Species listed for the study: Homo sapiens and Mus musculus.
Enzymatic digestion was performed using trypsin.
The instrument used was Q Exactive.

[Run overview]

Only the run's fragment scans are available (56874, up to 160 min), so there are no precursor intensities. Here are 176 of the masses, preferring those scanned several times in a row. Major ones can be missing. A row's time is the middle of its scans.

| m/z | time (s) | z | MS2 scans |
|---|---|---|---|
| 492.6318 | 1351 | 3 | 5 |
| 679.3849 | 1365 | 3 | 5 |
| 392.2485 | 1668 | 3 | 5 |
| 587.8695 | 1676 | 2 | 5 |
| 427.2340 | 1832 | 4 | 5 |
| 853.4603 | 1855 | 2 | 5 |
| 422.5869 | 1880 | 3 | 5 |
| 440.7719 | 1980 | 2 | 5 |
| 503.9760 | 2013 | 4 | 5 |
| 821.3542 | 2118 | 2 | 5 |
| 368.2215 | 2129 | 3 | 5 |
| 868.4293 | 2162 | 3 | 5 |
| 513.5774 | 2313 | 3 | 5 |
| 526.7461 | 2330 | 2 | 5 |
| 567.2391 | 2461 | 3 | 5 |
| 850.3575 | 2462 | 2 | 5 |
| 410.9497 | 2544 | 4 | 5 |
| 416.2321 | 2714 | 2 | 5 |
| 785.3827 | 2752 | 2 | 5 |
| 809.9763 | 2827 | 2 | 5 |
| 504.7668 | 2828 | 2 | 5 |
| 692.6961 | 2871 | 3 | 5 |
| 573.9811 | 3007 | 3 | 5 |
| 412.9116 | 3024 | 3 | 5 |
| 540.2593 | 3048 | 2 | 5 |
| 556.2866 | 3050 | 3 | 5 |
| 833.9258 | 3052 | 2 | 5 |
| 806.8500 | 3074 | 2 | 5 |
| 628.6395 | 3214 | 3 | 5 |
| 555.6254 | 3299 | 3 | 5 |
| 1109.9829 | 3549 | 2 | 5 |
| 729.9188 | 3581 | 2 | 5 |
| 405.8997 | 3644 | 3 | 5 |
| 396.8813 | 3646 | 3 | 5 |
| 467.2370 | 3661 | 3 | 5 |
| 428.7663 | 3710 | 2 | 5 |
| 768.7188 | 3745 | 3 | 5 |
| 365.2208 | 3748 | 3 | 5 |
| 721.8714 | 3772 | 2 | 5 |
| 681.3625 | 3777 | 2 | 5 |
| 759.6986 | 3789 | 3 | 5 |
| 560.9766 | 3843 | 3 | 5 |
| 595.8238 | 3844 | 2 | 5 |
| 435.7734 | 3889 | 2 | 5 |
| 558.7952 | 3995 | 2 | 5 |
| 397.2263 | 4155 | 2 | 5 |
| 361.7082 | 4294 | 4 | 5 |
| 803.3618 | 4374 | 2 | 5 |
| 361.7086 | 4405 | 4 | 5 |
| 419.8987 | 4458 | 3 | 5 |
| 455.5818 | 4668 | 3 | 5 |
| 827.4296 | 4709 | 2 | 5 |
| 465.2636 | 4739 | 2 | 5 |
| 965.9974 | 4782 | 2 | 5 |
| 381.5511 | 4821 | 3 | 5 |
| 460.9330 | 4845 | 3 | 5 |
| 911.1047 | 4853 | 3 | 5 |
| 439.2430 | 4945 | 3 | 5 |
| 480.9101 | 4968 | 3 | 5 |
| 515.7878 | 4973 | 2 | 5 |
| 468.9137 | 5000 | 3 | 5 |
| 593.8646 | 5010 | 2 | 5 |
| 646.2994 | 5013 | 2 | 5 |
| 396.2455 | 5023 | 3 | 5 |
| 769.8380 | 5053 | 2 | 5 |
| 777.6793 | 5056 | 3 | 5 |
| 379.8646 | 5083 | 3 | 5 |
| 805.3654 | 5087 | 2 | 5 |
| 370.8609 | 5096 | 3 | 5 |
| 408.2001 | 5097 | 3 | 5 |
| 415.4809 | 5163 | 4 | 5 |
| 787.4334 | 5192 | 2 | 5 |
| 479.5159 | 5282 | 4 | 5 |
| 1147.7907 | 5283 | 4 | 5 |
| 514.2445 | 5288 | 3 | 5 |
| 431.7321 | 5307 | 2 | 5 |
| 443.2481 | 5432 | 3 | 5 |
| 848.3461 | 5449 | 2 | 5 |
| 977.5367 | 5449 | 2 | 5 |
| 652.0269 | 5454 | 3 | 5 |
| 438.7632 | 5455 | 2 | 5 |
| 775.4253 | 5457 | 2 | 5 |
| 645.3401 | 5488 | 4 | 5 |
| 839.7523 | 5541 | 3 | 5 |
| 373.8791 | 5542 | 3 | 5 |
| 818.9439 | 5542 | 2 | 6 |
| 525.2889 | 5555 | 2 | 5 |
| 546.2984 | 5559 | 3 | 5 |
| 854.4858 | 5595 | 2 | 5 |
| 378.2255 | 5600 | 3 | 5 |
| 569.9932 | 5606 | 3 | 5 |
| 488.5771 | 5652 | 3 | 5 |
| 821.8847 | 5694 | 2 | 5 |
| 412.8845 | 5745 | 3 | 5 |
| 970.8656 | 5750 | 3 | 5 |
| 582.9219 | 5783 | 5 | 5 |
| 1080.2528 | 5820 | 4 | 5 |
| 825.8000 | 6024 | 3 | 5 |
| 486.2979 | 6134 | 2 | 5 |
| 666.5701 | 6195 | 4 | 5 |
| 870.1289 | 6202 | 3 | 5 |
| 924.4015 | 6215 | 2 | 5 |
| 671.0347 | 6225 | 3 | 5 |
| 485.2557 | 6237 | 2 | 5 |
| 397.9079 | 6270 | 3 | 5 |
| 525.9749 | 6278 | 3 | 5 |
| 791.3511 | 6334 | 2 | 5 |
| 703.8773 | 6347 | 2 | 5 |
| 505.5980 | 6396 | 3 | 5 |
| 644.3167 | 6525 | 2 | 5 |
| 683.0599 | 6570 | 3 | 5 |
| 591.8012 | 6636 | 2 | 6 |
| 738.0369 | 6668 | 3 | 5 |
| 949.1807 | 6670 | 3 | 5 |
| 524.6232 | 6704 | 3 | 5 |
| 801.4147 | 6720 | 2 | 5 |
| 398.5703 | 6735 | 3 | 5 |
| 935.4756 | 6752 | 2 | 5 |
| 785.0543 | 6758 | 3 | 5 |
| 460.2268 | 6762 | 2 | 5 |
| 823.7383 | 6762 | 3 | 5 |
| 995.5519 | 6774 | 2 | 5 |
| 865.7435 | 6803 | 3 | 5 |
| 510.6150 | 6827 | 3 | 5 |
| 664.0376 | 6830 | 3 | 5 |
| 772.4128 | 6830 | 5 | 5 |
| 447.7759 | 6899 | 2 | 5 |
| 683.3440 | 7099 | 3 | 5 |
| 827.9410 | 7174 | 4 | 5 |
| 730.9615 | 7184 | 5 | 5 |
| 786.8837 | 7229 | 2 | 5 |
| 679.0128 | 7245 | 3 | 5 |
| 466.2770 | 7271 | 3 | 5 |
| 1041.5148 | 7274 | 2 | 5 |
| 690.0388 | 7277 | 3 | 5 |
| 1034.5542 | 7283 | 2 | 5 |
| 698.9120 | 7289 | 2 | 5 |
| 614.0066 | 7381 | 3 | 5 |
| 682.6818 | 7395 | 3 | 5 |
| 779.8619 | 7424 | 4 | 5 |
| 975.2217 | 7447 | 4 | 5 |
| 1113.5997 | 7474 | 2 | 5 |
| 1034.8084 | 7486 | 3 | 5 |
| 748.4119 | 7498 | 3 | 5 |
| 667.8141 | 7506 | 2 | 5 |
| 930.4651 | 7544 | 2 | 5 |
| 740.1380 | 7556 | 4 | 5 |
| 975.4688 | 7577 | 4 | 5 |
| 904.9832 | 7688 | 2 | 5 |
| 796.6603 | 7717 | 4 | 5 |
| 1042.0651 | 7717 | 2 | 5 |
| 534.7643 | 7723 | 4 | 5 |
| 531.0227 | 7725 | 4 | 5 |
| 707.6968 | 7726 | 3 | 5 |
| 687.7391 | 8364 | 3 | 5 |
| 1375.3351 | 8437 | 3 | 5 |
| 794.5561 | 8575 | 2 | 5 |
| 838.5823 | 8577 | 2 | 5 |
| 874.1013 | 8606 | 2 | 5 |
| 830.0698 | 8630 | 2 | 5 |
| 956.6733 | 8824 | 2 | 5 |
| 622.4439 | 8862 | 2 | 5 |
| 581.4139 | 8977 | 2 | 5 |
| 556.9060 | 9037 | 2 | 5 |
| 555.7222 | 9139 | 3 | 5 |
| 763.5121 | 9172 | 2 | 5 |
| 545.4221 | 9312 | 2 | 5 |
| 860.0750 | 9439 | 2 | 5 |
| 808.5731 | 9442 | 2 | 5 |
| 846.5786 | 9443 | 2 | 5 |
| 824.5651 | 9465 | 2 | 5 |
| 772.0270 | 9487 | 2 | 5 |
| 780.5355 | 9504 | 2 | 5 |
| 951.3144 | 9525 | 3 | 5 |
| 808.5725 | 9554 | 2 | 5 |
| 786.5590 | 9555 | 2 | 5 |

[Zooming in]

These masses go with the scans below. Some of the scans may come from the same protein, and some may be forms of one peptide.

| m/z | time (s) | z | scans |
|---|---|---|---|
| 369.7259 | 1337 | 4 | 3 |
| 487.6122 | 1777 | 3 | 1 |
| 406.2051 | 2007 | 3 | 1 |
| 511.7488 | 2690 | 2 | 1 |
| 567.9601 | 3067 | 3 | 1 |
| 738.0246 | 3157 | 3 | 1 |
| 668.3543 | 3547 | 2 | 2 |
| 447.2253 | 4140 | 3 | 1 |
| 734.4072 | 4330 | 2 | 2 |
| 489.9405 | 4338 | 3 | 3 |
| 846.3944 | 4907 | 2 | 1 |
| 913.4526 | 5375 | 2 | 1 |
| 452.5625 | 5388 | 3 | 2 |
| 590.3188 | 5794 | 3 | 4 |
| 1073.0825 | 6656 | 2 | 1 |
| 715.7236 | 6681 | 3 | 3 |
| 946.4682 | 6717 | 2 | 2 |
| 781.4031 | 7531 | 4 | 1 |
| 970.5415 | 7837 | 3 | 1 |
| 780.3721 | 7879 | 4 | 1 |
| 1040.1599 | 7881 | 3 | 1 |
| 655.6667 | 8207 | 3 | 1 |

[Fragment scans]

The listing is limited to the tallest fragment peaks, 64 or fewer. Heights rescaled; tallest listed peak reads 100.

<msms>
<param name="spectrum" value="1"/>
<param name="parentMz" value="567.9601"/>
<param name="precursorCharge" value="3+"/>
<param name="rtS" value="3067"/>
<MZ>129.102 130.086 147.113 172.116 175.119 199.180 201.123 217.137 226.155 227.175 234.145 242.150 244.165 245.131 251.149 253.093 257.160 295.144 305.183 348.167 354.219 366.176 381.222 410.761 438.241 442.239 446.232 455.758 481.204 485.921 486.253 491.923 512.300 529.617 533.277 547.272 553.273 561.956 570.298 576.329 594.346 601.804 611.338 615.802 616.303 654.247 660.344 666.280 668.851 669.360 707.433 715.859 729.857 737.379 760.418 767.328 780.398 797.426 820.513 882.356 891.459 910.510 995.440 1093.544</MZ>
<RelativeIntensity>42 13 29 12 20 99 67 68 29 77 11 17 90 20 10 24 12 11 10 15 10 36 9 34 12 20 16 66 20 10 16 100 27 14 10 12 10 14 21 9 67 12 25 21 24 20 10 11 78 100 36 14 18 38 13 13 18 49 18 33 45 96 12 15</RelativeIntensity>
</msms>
Candidate: DLHDANTDLIGRHPK
Confidence: 0.99
Protein: Monocarboxylate transporter 1 (SLC16A1, P53985)
Assigned peaks:
y1-H2O: 129.10
y1-NH3: 130.09
y1: 147.11
a2: 201.12
y2-H2O: 226.16
y2: 244.17
b3-H2O: 348.17
y6 2+: 354.22
b3: 366.18
y3: 381.22
y7 2+: 410.76
b4: 481.20
y13 3+: 491.92
y14 3+: 529.62
precursor-H2O 3+: 561.96
y5: 594.35
y11 2+: 611.34
y12-NH3 2+: 660.34
b6: 666.28
y12 2+: 668.85
y6: 707.43
b13 2+: 729.86
y13 2+: 737.38
b7: 767.33
y7: 820.51
b8: 882.36
b9: 995.44

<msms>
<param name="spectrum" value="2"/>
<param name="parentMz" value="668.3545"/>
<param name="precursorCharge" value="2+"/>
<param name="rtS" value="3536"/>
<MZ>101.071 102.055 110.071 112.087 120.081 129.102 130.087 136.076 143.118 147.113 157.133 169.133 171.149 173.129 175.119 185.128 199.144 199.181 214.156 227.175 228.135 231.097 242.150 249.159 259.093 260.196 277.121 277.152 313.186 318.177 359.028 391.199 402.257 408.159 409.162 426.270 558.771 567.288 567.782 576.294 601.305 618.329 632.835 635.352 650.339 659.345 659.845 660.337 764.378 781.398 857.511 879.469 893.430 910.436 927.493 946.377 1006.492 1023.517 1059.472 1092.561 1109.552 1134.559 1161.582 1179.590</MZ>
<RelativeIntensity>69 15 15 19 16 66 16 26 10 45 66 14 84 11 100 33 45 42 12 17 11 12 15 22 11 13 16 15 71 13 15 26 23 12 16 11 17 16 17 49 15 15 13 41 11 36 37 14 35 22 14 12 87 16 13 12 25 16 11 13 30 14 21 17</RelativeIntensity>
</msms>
Candidate: AIQLEYSEARR
Confidence: 0.99
Protein: 26S proteasome non-ATPase regulatory subunit 3 (PSMD3, O43242)
Assigned peaks:
immonium Q: 101.07
immonium E: 102.06
immonium R-NH3: 112.09
immonium Y: 136.08
a2: 157.13
y1: 175.12
b2: 185.13
IQ-CO internal: 214.16
IQ internal: 242.15
b3: 313.19
y6 2+: 391.20
y3: 402.26
b4: 426.27
y9-H2O 2+: 567.29
y9-NH3 2+: 567.78
y9 2+: 576.29
y5-NH3: 601.31
y5: 618.33
y10 2+: 632.84
precursor-H2O 2+: 659.35
precursor-NH3 2+: 659.85
y6: 781.40
y7: 910.44
y8-NH3: 1006.49
y8: 1023.52
y9-NH3: 1134.56
b10: 1161.58

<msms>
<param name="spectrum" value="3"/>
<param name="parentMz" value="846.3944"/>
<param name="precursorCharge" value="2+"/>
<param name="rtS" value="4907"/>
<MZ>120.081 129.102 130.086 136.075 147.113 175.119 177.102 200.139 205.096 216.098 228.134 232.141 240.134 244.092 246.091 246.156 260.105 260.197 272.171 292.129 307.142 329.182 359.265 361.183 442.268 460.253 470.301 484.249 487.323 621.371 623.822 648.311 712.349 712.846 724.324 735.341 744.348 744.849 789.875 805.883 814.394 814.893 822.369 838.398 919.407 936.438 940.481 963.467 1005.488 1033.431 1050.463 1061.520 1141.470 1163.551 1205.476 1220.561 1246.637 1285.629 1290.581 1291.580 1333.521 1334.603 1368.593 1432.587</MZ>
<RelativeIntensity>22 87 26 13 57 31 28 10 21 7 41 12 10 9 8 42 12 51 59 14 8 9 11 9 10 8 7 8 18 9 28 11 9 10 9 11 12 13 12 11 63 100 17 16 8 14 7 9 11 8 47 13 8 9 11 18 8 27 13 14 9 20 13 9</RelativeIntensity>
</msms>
Candidate: GFSGGMKDM[Oxidation]YDQVLK
Confidence: 0.60
Lower-ranked matches: GFSGGM[Oxidation]KDMYDQVLK 0.30
Protein: Acetyl-CoA carboxylase 1 (ACACA, Q13085) (or a close relative)
Assigned peaks (best match):
immonium F: 120.08
y1-H2O: 129.10
y1-NH3: 130.09
immonium Y: 136.08
y1: 147.11
a2: 177.10
b2: 205.10
GGM internal: 246.09
y2: 260.20
b3: 292.13
y3: 359.27
y4-NH3: 470.30
y4: 487.32
y13-CH4SO 2+: 712.35
y13-CH4SO 2+ 13C: 712.85
y13-H2O 2+: 735.34
y13 2+: 744.35
y13 2+ 13C: 744.85
precursor-CH4SO 2+: 814.39
precursor-CH4SO 2+ 13C: 814.89
b12: 1333.52
b13-CH4SO: 1368.59
b13: 1432.59

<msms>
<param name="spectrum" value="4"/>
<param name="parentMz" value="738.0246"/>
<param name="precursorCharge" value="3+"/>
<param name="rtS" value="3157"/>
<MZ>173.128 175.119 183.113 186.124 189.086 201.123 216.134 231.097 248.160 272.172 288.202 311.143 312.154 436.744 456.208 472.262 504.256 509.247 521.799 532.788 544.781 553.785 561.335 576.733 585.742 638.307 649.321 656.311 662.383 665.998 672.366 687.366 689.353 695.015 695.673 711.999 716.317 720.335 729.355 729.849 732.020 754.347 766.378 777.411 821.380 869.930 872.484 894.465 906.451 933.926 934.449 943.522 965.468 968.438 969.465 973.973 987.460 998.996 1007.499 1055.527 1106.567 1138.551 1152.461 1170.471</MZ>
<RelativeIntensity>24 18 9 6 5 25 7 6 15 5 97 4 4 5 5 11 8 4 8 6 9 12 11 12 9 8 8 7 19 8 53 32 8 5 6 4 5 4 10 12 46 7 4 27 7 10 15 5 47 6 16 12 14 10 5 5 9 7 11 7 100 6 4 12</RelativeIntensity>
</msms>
Candidate: ESKEEETSIDVAGKPNEVTK and a sodium ion in place of a proton (+21.982 Da), position not fixed by the fragments
Confidence: 0.40
Protein: Monocarboxylate transporter 1 (SLC16A1, P53985), if the peptide is right
Assigned peaks:
a2: 189.09
y2: 248.16
y8 2+: 436.74
b4-H2O: 456.21
y9 2+: 472.26
y10 2+: 521.80
b10-H2O 2+: 576.73
b10 2+: 585.74
y18 3+: 666.00
y6: 687.37
precursor-H2O 3+: 732.02
b14-H2O 2+: 754.35
y16 2+: 869.93
y8: 872.48
y17 2+: 934.45
y9: 943.52
b10-H2O: 1152.46
b10: 1170.47

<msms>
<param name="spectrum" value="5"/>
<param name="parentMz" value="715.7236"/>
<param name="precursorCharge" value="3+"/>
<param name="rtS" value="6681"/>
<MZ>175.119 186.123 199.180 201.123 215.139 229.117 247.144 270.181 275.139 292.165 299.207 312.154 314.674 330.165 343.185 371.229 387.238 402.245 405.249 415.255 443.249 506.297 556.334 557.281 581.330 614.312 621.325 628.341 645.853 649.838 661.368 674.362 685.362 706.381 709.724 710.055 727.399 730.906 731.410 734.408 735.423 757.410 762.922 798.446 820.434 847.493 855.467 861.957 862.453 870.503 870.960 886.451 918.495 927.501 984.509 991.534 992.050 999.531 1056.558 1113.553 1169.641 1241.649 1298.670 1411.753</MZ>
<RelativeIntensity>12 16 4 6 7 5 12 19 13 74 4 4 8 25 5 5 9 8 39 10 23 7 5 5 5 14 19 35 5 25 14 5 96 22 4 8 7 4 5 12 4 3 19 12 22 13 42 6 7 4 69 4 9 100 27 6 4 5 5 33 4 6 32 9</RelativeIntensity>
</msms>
Candidate: YKITDIIGKEEGIGPENLR
Confidence: 0.99
Protein: Acetyl-CoA carboxylase 1 (ACACA, Q13085)
Assigned peaks:
y1: 175.12
GK internal: 186.12
DI-CO internal: 201.12
IT internal: 215.14
DI internal: 229.12
b2-NH3: 275.14
b2: 292.17
IGK internal: 299.21
ITD-H2O internal: 312.15
y5 2+: 314.67
ITD internal: 330.17
y6 2+: 343.19
b3-H2O: 387.24
y3: 402.25
b3: 405.25
ITDI internal: 443.25
b4: 506.30
y10 2+: 557.28
b10 2+: 581.33
b5: 621.33
y5: 628.34
b11 2+: 645.85
y12 2+: 649.84
y18 3+: 661.37
b12 2+: 674.36
y6: 685.36
y13 2+: 706.38
precursor-H2O 3+: 709.72
precursor-H2O 3+ 13C: 710.06
b13 2+: 730.91
b13 2+ 13C: 731.41
b6: 734.41
y14 2+: 762.92
y7: 798.45
y15 2+: 820.43
b7: 847.49
y8: 855.47
y16-H2O 2+: 861.96
y16-NH3 2+: 862.45
y16 2+: 870.96
y17-H2O 2+: 918.50
y17 2+: 927.50
y9: 984.51
y10: 1113.55
y11: 1241.65
y12: 1298.67
y13: 1411.75

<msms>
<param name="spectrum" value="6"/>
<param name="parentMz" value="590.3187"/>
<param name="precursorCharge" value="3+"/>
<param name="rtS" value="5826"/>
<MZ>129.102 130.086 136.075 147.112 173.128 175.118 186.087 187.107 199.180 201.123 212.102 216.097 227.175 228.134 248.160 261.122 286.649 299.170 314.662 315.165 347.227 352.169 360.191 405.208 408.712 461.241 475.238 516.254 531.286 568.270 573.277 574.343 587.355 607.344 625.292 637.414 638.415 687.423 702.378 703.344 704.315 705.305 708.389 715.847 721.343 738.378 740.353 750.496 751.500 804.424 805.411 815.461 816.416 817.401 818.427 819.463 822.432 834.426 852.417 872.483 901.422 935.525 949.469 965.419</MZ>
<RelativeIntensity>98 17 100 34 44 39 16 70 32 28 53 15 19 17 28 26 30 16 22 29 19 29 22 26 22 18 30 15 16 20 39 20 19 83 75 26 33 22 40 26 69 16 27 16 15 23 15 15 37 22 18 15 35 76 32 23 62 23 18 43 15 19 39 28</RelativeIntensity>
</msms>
Candidate: QGPLHGMLINTPYVTK
Confidence: 0.99
Protein: Acetyl-CoA carboxylase 1 (ACACA, Q13085)
Assigned peaks:
y1-H2O: 129.10
y1-NH3: 130.09
immonium Y: 136.08
y1: 147.11
VT-CO internal: 173.13
b2: 186.09
LI-CO internal: 199.18
VT internal: 201.12
NT internal: 216.10
LI internal: 227.18
IN internal: 228.13
y2: 248.16
PY internal: 261.12
b6-H2O 2+: 286.65
y3: 347.23
b7-H2O 2+: 352.17
PYV internal: 360.19
b8-H2O 2+: 408.71
TPYV internal: 461.24
b5-NH3: 516.25
b6-NH3: 573.28
y5: 607.34
b7-NH3: 704.32
y6: 708.39
b7: 721.34
y7-H2O: 804.42
y7-NH3: 805.41
b8-H2O: 816.42
b8-NH3: 817.40
y7: 822.43
b8: 834.43
y8: 935.53

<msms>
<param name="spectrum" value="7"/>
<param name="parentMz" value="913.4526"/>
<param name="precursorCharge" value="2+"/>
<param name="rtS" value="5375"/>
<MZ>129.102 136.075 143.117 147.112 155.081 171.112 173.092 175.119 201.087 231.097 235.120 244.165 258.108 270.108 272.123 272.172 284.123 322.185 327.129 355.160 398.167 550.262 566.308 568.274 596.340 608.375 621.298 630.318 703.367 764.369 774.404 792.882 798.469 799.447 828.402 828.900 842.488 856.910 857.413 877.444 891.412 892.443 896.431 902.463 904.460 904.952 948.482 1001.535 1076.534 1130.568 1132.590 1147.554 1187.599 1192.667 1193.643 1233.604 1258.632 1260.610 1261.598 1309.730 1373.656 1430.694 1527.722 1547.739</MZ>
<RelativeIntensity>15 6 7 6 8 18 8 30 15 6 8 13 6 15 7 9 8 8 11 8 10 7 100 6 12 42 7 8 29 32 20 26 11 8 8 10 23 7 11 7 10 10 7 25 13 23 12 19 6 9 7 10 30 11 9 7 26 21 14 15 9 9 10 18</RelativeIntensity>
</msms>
Candidate: LGAGPGDAGEVQAHPFFR
Confidence: 0.99
Protein: Ribosomal protein S6 kinase beta-1 (RPS6KB1, P23443)
Assigned peaks:
a2: 143.12
GP internal: 155.08
b2: 171.11
y1: 175.12
HP internal: 235.12
AGE internal: 258.11
PGD internal: 270.11
y2: 322.19
GPGD internal: 327.13
PGDAG internal: 398.17
b7-H2O: 550.26
y4: 566.31
b7: 568.27
b8-H2O: 621.30
y5: 703.37
y14 2+: 764.37
y6: 774.40
y15 2+: 792.88
y16 2+: 828.40
y16 2+ 13C: 828.90
y17 2+: 856.91
y17 2+ 13C: 857.41
y7: 902.46
precursor-NH3 2+: 904.95
y8: 1001.54
y9: 1130.57
y10: 1187.60
y11: 1258.63
b14: 1260.61
y12: 1373.66
y13: 1430.69
y14: 1527.72

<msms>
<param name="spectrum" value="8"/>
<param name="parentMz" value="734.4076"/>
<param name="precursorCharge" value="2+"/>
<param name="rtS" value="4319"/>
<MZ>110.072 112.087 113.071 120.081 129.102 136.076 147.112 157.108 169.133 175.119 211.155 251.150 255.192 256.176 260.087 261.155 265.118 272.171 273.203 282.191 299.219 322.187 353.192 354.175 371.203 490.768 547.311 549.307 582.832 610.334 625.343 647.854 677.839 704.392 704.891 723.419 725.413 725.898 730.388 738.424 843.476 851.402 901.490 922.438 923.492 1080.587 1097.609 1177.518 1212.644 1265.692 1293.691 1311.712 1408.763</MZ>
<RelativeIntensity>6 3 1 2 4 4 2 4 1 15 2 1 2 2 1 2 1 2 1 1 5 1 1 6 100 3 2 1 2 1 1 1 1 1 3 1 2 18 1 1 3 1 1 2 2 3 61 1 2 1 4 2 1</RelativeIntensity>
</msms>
Candidate: RVDPVYIHLAER
Confidence: 0.99
Protein: Acetyl-CoA carboxylase 1 (ACACA, Q13085)
Assigned peaks:
immonium H: 110.07
immonium R-NH3: 112.09
immonium Y: 136.08
y1-H2O: 157.11
y1: 175.12
IH internal: 251.15
b2: 256.18
HLA internal: 322.19
b3-H2O: 353.19
b3-NH3: 354.18
b3: 371.20
b8 2+: 490.77
b9 2+: 547.31
y9 2+: 549.31
b10 2+: 582.83
PVYIH internal: 610.33
y5: 625.34
PVYIHL internal: 723.42
precursor-NH3 2+: 725.90
b6: 730.39
y6: 738.42
b7: 843.48
y7: 901.49
y9-NH3: 1080.59
y9: 1097.61
y10: 1212.64
a11: 1265.69
b11: 1293.69
y11: 1311.71

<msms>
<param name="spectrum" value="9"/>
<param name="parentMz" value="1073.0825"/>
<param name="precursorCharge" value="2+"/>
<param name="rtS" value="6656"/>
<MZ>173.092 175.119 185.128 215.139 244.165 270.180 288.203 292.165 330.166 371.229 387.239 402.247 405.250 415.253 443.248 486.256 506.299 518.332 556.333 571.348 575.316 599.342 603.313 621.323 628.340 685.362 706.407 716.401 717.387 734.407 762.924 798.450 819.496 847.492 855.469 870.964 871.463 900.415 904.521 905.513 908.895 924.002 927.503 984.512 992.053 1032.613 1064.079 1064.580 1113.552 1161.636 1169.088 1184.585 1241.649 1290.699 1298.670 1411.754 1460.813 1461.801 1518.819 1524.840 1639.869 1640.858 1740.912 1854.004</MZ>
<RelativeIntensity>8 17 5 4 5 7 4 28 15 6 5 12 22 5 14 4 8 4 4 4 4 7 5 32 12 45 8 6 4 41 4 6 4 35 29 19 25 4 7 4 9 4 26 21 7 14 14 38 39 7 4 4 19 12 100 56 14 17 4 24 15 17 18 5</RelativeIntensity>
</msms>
The same neutral mass as scan 5, at another charge and at about the same time. The peaks in common include scan 5's y9, y10, y11, y12, y13, y14 2+, y16 2+ and y17 2+.
Candidate: YKITDIIGKEEGIGPENLR
Confidence: 0.99
Protein: Acetyl-CoA carboxylase 1 (ACACA, Q13085)
Assigned peaks:
y1: 175.12
IT internal: 215.14
y2: 288.20
b2: 292.17
ITD internal: 330.17
b3-H2O: 387.24
y3: 402.25
b3: 405.25
ITDI internal: 443.25
b4: 506.30
b5-H2O: 603.31
b5: 621.32
y5: 628.34
y6: 685.36
b6-H2O: 716.40
b6-NH3: 717.39
b6: 734.41
y14 2+: 762.92
y7: 798.45
a7: 819.50
b7: 847.49
y8: 855.47
y16 2+: 870.96
y16 2+ 13C: 871.46
b8: 904.52
y17 2+: 927.50
y9: 984.51
b9: 1032.61
precursor-H2O 2+: 1064.08
precursor-NH3 2+: 1064.58
y10: 1113.55
y11: 1241.65
b11: 1290.70
y12: 1298.67
y13: 1411.75
b13: 1460.81
y14: 1524.84
y15: 1639.87
y16: 1740.91
y17: 1854.00

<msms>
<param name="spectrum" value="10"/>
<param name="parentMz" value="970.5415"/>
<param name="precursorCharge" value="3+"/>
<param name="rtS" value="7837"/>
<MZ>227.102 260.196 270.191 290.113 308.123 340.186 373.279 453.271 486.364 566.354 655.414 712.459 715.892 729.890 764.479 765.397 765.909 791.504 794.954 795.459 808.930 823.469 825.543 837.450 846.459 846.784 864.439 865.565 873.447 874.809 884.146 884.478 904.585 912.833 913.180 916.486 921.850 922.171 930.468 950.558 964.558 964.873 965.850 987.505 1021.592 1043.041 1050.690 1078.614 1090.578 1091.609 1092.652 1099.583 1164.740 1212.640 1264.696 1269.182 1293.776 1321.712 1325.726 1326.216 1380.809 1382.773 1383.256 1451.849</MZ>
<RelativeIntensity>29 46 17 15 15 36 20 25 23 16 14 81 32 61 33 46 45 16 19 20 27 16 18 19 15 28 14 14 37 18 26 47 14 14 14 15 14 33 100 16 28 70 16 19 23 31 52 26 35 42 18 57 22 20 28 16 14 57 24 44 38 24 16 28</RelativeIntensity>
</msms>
Candidate: RIPVQAVWAGWGHASENPKLPELLLK
Confidence: 0.99
Protein: Acetyl-CoA carboxylase 1 (ACACA, Q13085)
Assigned peaks:
PE internal: 227.10
y2: 260.20
b2: 270.19
LPE internal: 340.19
y3: 373.28
LPEL internal: 453.27
y4: 486.36
PELLL internal: 566.35
y6: 712.46
b13 2+: 729.89
b7: 764.48
y14 2+: 794.95
y14 2+ 13C: 795.46
b15 2+: 808.93
y15 2+: 823.47
y7: 825.54
b16-H2O 2+: 864.44
b16 2+: 873.45
b17 2+: 930.47
b8: 950.56
precursor-NH3 3+: 964.87
b9: 1021.59
b19 2+: 1043.04
y9: 1050.69
b10: 1078.61
b20-H2O 2+: 1090.58
b20 2+: 1099.58
y10: 1164.74
b22 2+: 1212.64
b11: 1264.70
b23 2+: 1269.18
y11: 1293.78
b12: 1321.71
b24 2+: 1325.73
y12: 1380.81
y13: 1451.85

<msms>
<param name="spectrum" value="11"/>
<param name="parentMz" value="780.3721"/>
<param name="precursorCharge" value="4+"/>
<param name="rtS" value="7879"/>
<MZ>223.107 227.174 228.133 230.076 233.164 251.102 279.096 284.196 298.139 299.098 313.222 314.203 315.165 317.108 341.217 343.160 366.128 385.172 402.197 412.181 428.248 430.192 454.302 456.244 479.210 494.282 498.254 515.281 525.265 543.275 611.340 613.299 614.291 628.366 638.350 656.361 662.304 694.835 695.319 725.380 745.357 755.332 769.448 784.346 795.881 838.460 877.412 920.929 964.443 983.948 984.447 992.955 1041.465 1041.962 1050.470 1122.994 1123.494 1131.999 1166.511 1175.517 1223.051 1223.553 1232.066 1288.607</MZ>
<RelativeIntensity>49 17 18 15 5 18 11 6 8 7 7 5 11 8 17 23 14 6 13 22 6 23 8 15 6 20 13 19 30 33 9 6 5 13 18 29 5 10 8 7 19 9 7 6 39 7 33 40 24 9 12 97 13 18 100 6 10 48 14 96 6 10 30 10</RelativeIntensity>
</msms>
Candidate: LSDGGLLLSYDGSSYTTYMKEEVDRYR
Confidence: 0.99
Protein: Acetyl-CoA carboxylase 1 (ACACA, Q13085)
Assigned peaks:
SY-CO internal: 223.11
LL internal: 227.17
GGL internal: 228.13
DGG internal: 230.08
SY internal: 251.10
YD internal: 279.10
GLL internal: 284.20
b3-H2O: 298.14
SDGG internal: 317.11
GGLL internal: 341.22
DGGL internal: 343.16
SYD internal: 366.13
a5: 402.20
b5-H2O: 412.18
b5: 430.19
LSYD internal: 479.21
y3: 494.28
a6: 515.28
b6-H2O: 525.27
b6: 543.28
y9 2+: 613.30
y14 3+: 614.29
a7: 628.37
b7-H2O: 638.35
b7: 656.36
y16 3+: 662.30
y10 2+: 694.84
y11 2+: 745.36
b8: 769.45
y12 2+: 795.88
b9-H2O: 838.46
y13 2+: 877.41
y14 2+: 920.93
y15 2+: 964.44
y16-H2O 2+: 983.95
y16-NH3 2+: 984.45
y16 2+: 992.96
y17-H2O 2+: 1041.47
y17-NH3 2+: 1041.96
y17 2+: 1050.47
y18-H2O 2+: 1122.99
y18-NH3 2+: 1123.49
y18 2+: 1132.00
y19-H2O 2+: 1166.51
y19 2+: 1175.52
y20-H2O 2+: 1223.05
y20-NH3 2+: 1223.55
y20 2+: 1232.07
y21 2+: 1288.61

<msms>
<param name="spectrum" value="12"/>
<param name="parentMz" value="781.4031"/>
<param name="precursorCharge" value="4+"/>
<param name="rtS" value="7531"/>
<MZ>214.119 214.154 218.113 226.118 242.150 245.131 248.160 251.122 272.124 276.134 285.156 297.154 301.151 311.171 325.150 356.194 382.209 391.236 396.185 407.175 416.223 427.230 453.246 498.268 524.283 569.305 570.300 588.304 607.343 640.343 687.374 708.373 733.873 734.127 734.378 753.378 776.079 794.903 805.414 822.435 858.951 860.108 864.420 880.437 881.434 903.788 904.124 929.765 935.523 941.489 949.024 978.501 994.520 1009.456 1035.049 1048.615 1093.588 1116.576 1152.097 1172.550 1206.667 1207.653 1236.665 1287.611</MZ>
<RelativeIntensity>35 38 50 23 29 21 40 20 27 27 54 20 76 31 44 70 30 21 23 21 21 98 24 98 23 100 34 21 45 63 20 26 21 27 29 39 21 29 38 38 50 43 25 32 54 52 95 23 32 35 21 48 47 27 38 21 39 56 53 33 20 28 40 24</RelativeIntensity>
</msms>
Compared with scan 6, the neutral mass is about 1353.65 Da heavier. The peaks in common include that scan's y2, y5, y7 and y8.
Candidate: TAQIMFQAYGDKQGPLHGMLINTPYVTK
Confidence: 0.99
Protein: Acetyl-CoA carboxylase 1 (ACACA, Q13085)
Assigned peaks:
y2: 248.16
b3: 301.15
MFQ internal: 407.18
y5: 607.34
y7-NH3: 805.41
y7: 822.44
y23 3+: 860.11
y24 3+: 903.79
y24 3+ 13C: 904.12
y8: 935.52
y25 3+: 941.49
y17 2+: 949.02
y19 2+: 1035.05
y20 2+: 1116.58
y21 2+: 1152.10
y11: 1236.67

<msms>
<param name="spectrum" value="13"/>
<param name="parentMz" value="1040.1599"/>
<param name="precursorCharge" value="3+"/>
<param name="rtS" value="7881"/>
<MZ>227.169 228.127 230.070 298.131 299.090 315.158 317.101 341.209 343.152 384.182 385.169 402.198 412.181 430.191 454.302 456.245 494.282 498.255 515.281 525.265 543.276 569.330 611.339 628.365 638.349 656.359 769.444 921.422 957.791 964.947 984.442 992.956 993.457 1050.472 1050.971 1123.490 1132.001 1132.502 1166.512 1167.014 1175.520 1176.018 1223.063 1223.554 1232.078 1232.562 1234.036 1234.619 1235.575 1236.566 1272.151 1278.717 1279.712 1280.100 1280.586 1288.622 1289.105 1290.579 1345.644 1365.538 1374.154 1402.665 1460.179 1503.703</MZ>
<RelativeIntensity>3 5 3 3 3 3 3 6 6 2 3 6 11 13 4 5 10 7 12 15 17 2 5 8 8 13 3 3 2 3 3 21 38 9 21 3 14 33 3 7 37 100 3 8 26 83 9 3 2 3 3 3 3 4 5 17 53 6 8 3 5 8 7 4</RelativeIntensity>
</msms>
The same neutral mass as scan 11, in a different charge state and at about the same time. Recurring here: that scan's b6, b7, b8, y3, y16 2+, y17 2+, y18 2+ and y19 2+.
Candidate: LSDGGLLLSYDGSSYTTYMKEEVDRYR
Confidence: 0.90
Protein: Acetyl-CoA carboxylase 1 (ACACA, Q13085)
Assigned peaks:
a5: 402.20
b5-H2O: 412.18
b5: 430.19
y3: 494.28
a6: 515.28
b6-H2O: 525.27
b6: 543.28
a7: 628.37
b7-H2O: 638.35
b7: 656.36
b8: 769.44
y16-NH3 2+: 984.44
y16 2+: 992.96
y16 2+ 13C: 993.46
y17 2+: 1050.47
y17 2+ 13C: 1050.97
y18-NH3 2+: 1123.49
y18 2+: 1132.00
y18 2+ 13C: 1132.50
y19-H2O 2+: 1166.51
y19-NH3 2+: 1167.01
y19 2+: 1175.52
y19 2+ 13C: 1176.02
y20-H2O 2+: 1223.06
y20-NH3 2+: 1223.55
y21-NH3 2+: 1280.10

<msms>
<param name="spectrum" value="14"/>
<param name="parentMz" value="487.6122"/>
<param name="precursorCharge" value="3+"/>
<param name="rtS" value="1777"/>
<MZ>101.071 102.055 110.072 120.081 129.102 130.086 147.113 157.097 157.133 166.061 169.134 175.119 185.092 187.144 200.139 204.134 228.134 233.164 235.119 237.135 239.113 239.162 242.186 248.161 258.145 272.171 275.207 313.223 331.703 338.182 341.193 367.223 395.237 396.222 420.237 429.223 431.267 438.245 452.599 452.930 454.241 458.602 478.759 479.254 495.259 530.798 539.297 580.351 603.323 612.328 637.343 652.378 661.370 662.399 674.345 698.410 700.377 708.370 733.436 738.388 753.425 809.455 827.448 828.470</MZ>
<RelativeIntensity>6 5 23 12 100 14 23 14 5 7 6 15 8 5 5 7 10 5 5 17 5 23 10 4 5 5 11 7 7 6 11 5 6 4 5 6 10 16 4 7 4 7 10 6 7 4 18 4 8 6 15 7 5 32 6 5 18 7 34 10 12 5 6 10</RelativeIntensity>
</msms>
Candidate: SPAKPVQTITPHGK
Confidence: 0.99
Protein: Syntaxin-binding protein 5 (STXBP5, Q5T5C0)
Assigned peaks:
immonium Q: 101.07
immonium H: 110.07
y1-H2O: 129.10
y1-NH3: 130.09
y1: 147.11
a2: 157.10
b2: 185.09
y2: 204.13
a3: 228.13
y3: 341.19
b8-H2O 2+: 396.22
y4-H2O: 420.24
y4: 438.25
y13 3+: 458.60
y10-NH3 2+: 530.80
y5: 539.30
b6: 580.35
y6: 652.38
y7: 753.43
b8: 809.46

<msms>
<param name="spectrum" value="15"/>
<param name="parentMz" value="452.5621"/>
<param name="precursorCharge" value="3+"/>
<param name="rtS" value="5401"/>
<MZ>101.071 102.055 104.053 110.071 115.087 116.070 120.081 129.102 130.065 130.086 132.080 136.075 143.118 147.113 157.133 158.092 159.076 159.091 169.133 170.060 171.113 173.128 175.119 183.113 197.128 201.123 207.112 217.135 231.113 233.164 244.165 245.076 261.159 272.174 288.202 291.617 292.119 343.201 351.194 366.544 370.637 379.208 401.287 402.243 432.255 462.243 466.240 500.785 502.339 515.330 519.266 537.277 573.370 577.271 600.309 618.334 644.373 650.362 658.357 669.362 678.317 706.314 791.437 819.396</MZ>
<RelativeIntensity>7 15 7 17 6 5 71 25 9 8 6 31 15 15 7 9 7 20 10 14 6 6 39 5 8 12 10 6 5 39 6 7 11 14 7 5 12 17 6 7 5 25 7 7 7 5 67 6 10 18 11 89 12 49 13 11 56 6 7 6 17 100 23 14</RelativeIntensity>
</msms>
Candidate: GRTFDEIASGFR
Confidence: 0.99
Protein: Solute carrier family 2, facilitated glucose transporter member 1 (SLC2A1, P11166)
Assigned peaks:
immonium E: 102.06
immonium F: 120.08
b3 2+: 158.09
AS internal: 159.08
y1: 175.12
DE internal: 245.08
y3: 379.21
b4: 462.24
y4: 466.24
y5-H2O: 519.27
y5: 537.28
b5: 577.27
y6: 650.36
a6: 678.32
b6: 706.31
b7: 819.40

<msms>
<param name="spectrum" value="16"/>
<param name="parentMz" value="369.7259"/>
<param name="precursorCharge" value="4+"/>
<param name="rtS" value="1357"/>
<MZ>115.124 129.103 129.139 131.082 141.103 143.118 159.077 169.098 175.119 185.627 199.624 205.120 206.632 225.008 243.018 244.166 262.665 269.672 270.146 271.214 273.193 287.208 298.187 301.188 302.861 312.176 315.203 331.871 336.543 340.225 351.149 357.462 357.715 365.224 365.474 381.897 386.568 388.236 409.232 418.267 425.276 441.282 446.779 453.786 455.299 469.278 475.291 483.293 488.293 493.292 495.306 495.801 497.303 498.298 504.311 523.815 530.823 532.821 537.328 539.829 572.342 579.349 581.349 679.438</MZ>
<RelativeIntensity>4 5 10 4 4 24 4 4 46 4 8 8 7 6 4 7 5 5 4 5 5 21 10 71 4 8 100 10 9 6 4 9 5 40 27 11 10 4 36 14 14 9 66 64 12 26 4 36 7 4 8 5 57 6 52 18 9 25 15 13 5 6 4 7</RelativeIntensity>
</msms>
Candidate: QRALPLVPAAAAAAR
Confidence: 0.40
Protein: Uncharacterized protein (Fndc10, Q8BX63, Mus musculus), if the peptide is right
Assigned peaks:
y1: 175.12
precursor-H2O 4+: 365.22
precursor-NH3 4+: 365.47
y4: 388.24
y11 2+: 504.31
b6: 679.44

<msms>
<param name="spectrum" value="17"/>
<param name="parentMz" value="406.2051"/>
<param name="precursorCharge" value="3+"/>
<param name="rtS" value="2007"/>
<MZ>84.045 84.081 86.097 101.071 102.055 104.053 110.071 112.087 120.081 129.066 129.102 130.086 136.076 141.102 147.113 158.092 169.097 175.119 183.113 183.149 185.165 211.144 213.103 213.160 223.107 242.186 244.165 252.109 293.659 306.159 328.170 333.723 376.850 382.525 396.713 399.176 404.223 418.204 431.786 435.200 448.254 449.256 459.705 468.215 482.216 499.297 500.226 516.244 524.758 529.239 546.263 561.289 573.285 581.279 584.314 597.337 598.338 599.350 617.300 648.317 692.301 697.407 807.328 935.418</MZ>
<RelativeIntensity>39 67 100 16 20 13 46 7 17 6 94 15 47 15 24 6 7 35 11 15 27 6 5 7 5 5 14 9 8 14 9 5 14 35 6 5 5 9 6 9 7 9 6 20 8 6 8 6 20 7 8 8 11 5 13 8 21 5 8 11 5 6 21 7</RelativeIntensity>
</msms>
Candidate: APLKDEQEMR
Confidence: 0.99
Protein: E3 ubiquitin-protein ligase MYCBP2 (MYCBP2, O75592)
Assigned peaks:
immonium E-H2O: 84.05
immonium K-NH3: 84.08
immonium L/I: 86.10
immonium Q: 101.07
immonium E: 102.06
immonium M: 104.05
immonium R-NH3: 112.09
a2: 141.10
y1-NH3: 158.09
b2: 169.10
y1: 175.12
y2: 306.16
y9 3+: 382.53
y3: 435.20
y7-NH3 2+: 459.71
y7 2+: 468.22
y8-NH3 2+: 516.24
y8 2+: 524.76
y9 2+: 573.29
y5: 692.30
y6: 807.33
y7: 935.42

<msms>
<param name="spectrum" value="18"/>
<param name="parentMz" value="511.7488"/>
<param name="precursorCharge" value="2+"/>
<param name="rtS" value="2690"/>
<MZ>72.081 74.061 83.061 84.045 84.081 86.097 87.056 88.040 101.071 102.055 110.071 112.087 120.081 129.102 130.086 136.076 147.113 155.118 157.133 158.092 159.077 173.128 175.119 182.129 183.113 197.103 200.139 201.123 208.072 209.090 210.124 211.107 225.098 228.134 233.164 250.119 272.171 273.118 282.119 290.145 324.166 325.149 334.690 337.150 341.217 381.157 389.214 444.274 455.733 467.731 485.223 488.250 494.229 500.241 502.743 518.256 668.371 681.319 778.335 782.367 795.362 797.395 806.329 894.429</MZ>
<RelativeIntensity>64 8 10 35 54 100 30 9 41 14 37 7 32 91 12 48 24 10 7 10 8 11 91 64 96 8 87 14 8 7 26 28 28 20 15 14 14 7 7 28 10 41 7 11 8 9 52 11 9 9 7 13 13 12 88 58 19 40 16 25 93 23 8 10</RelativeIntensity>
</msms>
Candidate: QVNYEVDR
Confidence: 0.99
Protein: Acetyl-CoA carboxylase 1 (ACACA, Q13085)
Assigned peaks:
immonium V: 72.08
immonium E-H2O: 84.05
immonium N: 87.06
immonium D: 88.04
a1: 101.07
immonium E: 102.06
immonium R-NH3: 112.09
immonium Y: 136.08
y1-NH3: 158.09
y1: 175.12
a2: 200.14
b2-H2O: 210.12
b2-NH3: 211.11
b2: 228.13
y2-NH3: 273.12
y2: 290.15
b3-H2O: 324.17
b3-NH3: 325.15
y3: 389.21
y4-H2O: 500.24
precursor-H2O 2+: 502.74
y4: 518.26
y5: 681.32
y6-NH3: 778.34
y6: 795.36
y7: 894.43

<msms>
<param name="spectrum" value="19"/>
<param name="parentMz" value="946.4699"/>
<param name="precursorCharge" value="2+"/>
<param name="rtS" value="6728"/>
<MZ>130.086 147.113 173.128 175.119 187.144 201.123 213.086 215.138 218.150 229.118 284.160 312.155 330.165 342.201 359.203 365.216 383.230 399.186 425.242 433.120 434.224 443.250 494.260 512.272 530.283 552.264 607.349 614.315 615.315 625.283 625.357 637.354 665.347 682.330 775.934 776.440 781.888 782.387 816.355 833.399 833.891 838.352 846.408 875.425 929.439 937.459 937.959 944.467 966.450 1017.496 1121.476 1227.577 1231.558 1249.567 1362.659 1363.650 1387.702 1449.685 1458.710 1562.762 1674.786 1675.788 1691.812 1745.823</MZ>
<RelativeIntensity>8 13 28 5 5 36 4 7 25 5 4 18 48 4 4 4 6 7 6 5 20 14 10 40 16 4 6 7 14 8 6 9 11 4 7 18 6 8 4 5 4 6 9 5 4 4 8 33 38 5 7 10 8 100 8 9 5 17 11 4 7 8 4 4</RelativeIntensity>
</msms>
Candidate: TVELSIPADPANLDSEAK with a sodium ion in place of a proton (+21.982 Da); the site is not settled
Confidence: 0.90
Protein: Acetyl-CoA carboxylase 1 (ACACA, Q13085)
Assigned peaks:
y1-NH3: 130.09
y1: 147.11
a2: 173.13
b2: 201.12
y2: 218.15
VE internal: 229.12
b3-H2O: 312.16
b3: 330.17
VEL internal: 342.20
b4-H2O: 425.24
y4: 434.22
b4: 443.25
b5-H2O: 512.27
b5: 530.28
y12 2+: 625.28
b6-H2O: 625.36
y15 2+: 781.89
y15 2+ 13C: 782.39
y16 2+: 846.41
precursor-H2O 2+: 937.46
precursor-NH3 2+: 937.96
y9: 944.47
y12-H2O: 1231.56
y12: 1249.57
y13: 1362.66
y14: 1449.69
b14: 1458.71
y15: 1562.76
b16: 1674.79
b16 13C: 1675.79
y16: 1691.81
b17: 1745.82

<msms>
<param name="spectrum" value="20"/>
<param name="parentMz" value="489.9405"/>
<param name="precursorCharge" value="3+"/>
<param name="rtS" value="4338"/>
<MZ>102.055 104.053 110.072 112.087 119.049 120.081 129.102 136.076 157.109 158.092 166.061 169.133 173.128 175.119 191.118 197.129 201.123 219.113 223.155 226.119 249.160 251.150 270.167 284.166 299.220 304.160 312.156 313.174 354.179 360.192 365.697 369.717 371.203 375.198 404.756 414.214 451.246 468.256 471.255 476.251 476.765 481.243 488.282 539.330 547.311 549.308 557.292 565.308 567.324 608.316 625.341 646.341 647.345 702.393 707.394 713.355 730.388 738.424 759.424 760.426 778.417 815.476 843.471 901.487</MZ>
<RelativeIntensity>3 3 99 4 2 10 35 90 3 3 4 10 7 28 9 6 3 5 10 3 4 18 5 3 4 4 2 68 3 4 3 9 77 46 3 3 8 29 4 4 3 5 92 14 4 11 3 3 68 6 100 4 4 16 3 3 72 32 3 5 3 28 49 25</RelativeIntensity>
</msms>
Same neutral mass as scan 8, at another charge and at about the same time. Recurring here: scan 8's b6, b7, b9 2+, y1, y5, y6, y7 and y9 2+.
Candidate: RVDPVYIHLAER
Confidence: 0.99
Protein: Acetyl-CoA carboxylase 1 (ACACA, Q13085)
Assigned peaks:
immonium E: 102.06
immonium H: 110.07
immonium R-NH3: 112.09
b2-NH3 2+: 120.08
immonium Y: 136.08
y1-H2O: 157.11
y1-NH3: 158.09
PV-CO internal: 169.13
y1: 175.12
PV internal: 197.13
IH-CO internal: 223.16
b4-NH3 2+: 226.12
IH internal: 251.15
b5 2+: 284.17
y2: 304.16
VDP internal: 312.16
y5 2+: 313.17
b3-NH3: 354.18
PVY internal: 360.19
b6 2+: 365.70
y6 2+: 369.72
b3: 371.20
y3: 375.20
YIH internal: 414.21
y7 2+: 451.25
b4: 468.26
y4-NH3: 471.26
y4: 488.28
a5: 539.33
b9 2+: 547.31
y9 2+: 549.31
b5: 567.32
y5-NH3: 608.32
y5: 625.34
b11 2+: 647.35
a6: 702.39
b6-NH3: 713.36
b6: 730.39
y6: 738.42
a7: 815.48
b7: 843.47
y7: 901.49

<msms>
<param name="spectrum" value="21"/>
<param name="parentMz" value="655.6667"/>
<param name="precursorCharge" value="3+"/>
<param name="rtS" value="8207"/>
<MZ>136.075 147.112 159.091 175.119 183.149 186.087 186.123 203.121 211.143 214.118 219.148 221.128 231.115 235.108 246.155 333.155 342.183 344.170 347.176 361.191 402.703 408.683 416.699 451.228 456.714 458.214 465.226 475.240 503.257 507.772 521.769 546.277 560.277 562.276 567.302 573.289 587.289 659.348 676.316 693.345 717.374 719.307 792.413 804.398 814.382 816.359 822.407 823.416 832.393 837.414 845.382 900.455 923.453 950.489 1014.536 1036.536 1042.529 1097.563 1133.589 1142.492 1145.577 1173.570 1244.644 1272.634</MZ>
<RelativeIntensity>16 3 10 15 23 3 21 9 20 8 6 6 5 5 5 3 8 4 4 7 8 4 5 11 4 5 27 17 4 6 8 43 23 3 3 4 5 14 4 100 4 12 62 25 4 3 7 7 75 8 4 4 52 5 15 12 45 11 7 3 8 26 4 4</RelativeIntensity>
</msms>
Candidate: DFNREGLPLMVFANWR
Confidence: 0.99
Protein: Acetyl-CoA carboxylase 1 (ACACA, Q13085)
Assigned peaks:
immonium W: 159.09
y1: 175.12
LP-CO internal: 183.15
AN internal: 186.09
MV-CO internal: 203.12
LP internal: 211.14
MV internal: 231.12
a2: 235.11
FAN internal: 333.16
PLM internal: 342.18
y2-NH3: 344.17
y5 2+: 347.18
b7 2+: 416.70
b8-NH3 2+: 456.71
y3-NH3: 458.21
b8 2+: 465.23
y3: 475.24
b9 2+: 521.77
y4: 546.28
y9 2+: 567.30
b10 2+: 587.29
y5-NH3: 676.32
y5: 693.35
b6: 719.31
y6: 792.41
a7: 804.40
b7-H2O: 814.38
b7: 832.39
y7: 923.45
a9: 1014.54
y8: 1036.54
b9: 1042.53
y9: 1133.59
a10: 1145.58
b10: 1173.57
a11: 1244.64
b11: 1272.63

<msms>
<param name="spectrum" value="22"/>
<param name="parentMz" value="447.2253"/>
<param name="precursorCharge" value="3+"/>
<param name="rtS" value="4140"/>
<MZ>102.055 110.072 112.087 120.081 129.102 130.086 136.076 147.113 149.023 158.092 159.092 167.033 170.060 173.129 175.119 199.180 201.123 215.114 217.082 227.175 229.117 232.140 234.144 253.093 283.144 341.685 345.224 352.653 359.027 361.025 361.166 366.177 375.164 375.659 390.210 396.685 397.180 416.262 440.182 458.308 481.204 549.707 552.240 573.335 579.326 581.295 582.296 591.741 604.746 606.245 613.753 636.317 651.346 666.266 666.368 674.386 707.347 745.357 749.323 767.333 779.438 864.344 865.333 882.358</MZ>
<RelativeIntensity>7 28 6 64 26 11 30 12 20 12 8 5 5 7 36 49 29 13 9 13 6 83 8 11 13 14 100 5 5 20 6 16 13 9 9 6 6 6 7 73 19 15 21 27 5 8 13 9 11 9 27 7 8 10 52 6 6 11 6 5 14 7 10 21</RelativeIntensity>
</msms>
Relative to scan 1, this peptide measures about 362.20 Da lighter. Recurring here: scan 1's b3, b4, b7 and b8. Shifted by that mass: scan 1's y5 to 232.14 (y2 here), y6 to 345.22 (y3 here), y7 to 458.31 (y4 here).
Candidate: DLHDANTDLIGR
Confidence: 0.99
Protein: Monocarboxylate transporter 1 (SLC16A1, P53985)
Assigned peaks:
immonium H: 110.07
immonium R-NH3: 112.09
y1-NH3: 158.09
y1: 175.12
LI-CO internal: 199.18
a2: 201.12
y2-NH3: 215.11
TD internal: 217.08
LI internal: 227.18
b2: 229.12
y2: 232.14
HD internal: 253.09
y3: 345.22
b3: 366.18
b7-H2O 2+: 375.16
b7-NH3 2+: 375.66
y4: 458.31
b4: 481.20
b5: 552.24
y5: 573.34
y6: 674.39
b7-H2O: 749.32
b7: 767.33
b8-H2O: 864.34
b8-NH3: 865.33
b8: 882.36

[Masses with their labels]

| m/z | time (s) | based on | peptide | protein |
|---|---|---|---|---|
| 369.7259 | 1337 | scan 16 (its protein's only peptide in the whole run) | QRALPLVPAAAAAAR (only a guess) | Fndc10, if the peptide is right (rests on one peptide) |
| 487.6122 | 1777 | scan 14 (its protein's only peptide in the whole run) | SPAKPVQTITPHGK | STXBP5 (rests on one peptide) |
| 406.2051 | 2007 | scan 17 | APLKDEQEMR | MYCBP2 |
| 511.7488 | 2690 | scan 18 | QVNYEVDR | ACACA |
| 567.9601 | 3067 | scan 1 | DLHDANTDLIGRHPK | SLC16A1 |
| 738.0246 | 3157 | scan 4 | ESKEEETSIDVAGKPNEVTK, carrying a sodium ion in place of a proton (+21.982 Da) at an undetermined site (only a guess) | SLC16A1, if the peptide is right |
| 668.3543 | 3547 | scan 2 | AIQLEYSEARR | PSMD3 |
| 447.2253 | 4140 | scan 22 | DLHDANTDLIGR | SLC16A1 |
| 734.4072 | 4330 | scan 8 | RVDPVYIHLAER | ACACA |
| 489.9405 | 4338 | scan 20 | RVDPVYIHLAER | ACACA |
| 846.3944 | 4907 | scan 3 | GFSGGMKDM[Oxidation]YDQVLK (site uncertain) | ACACA (or a close relative) |
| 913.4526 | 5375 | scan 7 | LGAGPGDAGEVQAHPFFR | RPS6KB1 |
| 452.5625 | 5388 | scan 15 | GRTFDEIASGFR | SLC2A1 |
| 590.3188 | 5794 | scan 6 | QGPLHGMLINTPYVTK | ACACA |
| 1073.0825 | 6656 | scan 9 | YKITDIIGKEEGIGPENLR | ACACA |
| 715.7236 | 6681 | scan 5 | YKITDIIGKEEGIGPENLR | ACACA |
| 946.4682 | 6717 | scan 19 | TVELSIPADPANLDSEAK, carrying a sodium ion in place of a proton (+21.982 Da) at an undetermined site | ACACA |
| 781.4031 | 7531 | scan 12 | TAQIMFQAYGDKQGPLHGMLINTPYVTK | ACACA |
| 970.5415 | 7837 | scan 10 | RIPVQAVWAGWGHASENPKLPELLLK | ACACA |
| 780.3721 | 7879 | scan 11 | LSDGGLLLSYDGSSYTTYMKEEVDRYR | ACACA |
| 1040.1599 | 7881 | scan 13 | LSDGGLLLSYDGSSYTTYMKEEVDRYR | ACACA |
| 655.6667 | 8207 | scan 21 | DFNREGLPLMVFANWR | ACACA |

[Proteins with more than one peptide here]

- Scans 1 and 22: 2 peptides of Monocarboxylate transporter 1 (SLC16A1, P53985). These scans cover residues 225-239 of its 500 residues. Scan 4 may belong here too.
- Scans 3, 5, 6, 8, 9, 10, 11, 12, 13, 18, 19, 20 and 21: 10 peptides of Acetyl-CoA carboxylase 1 (ACACA, Q13085). These scans cover residues 199-224, 709-735, 1339-1346, 1553-1580, 1780-1798, 1992-2009, 2032-2062 and 2139-2150 of its 2346 residues. 1 of the peptides could also come from a close relative.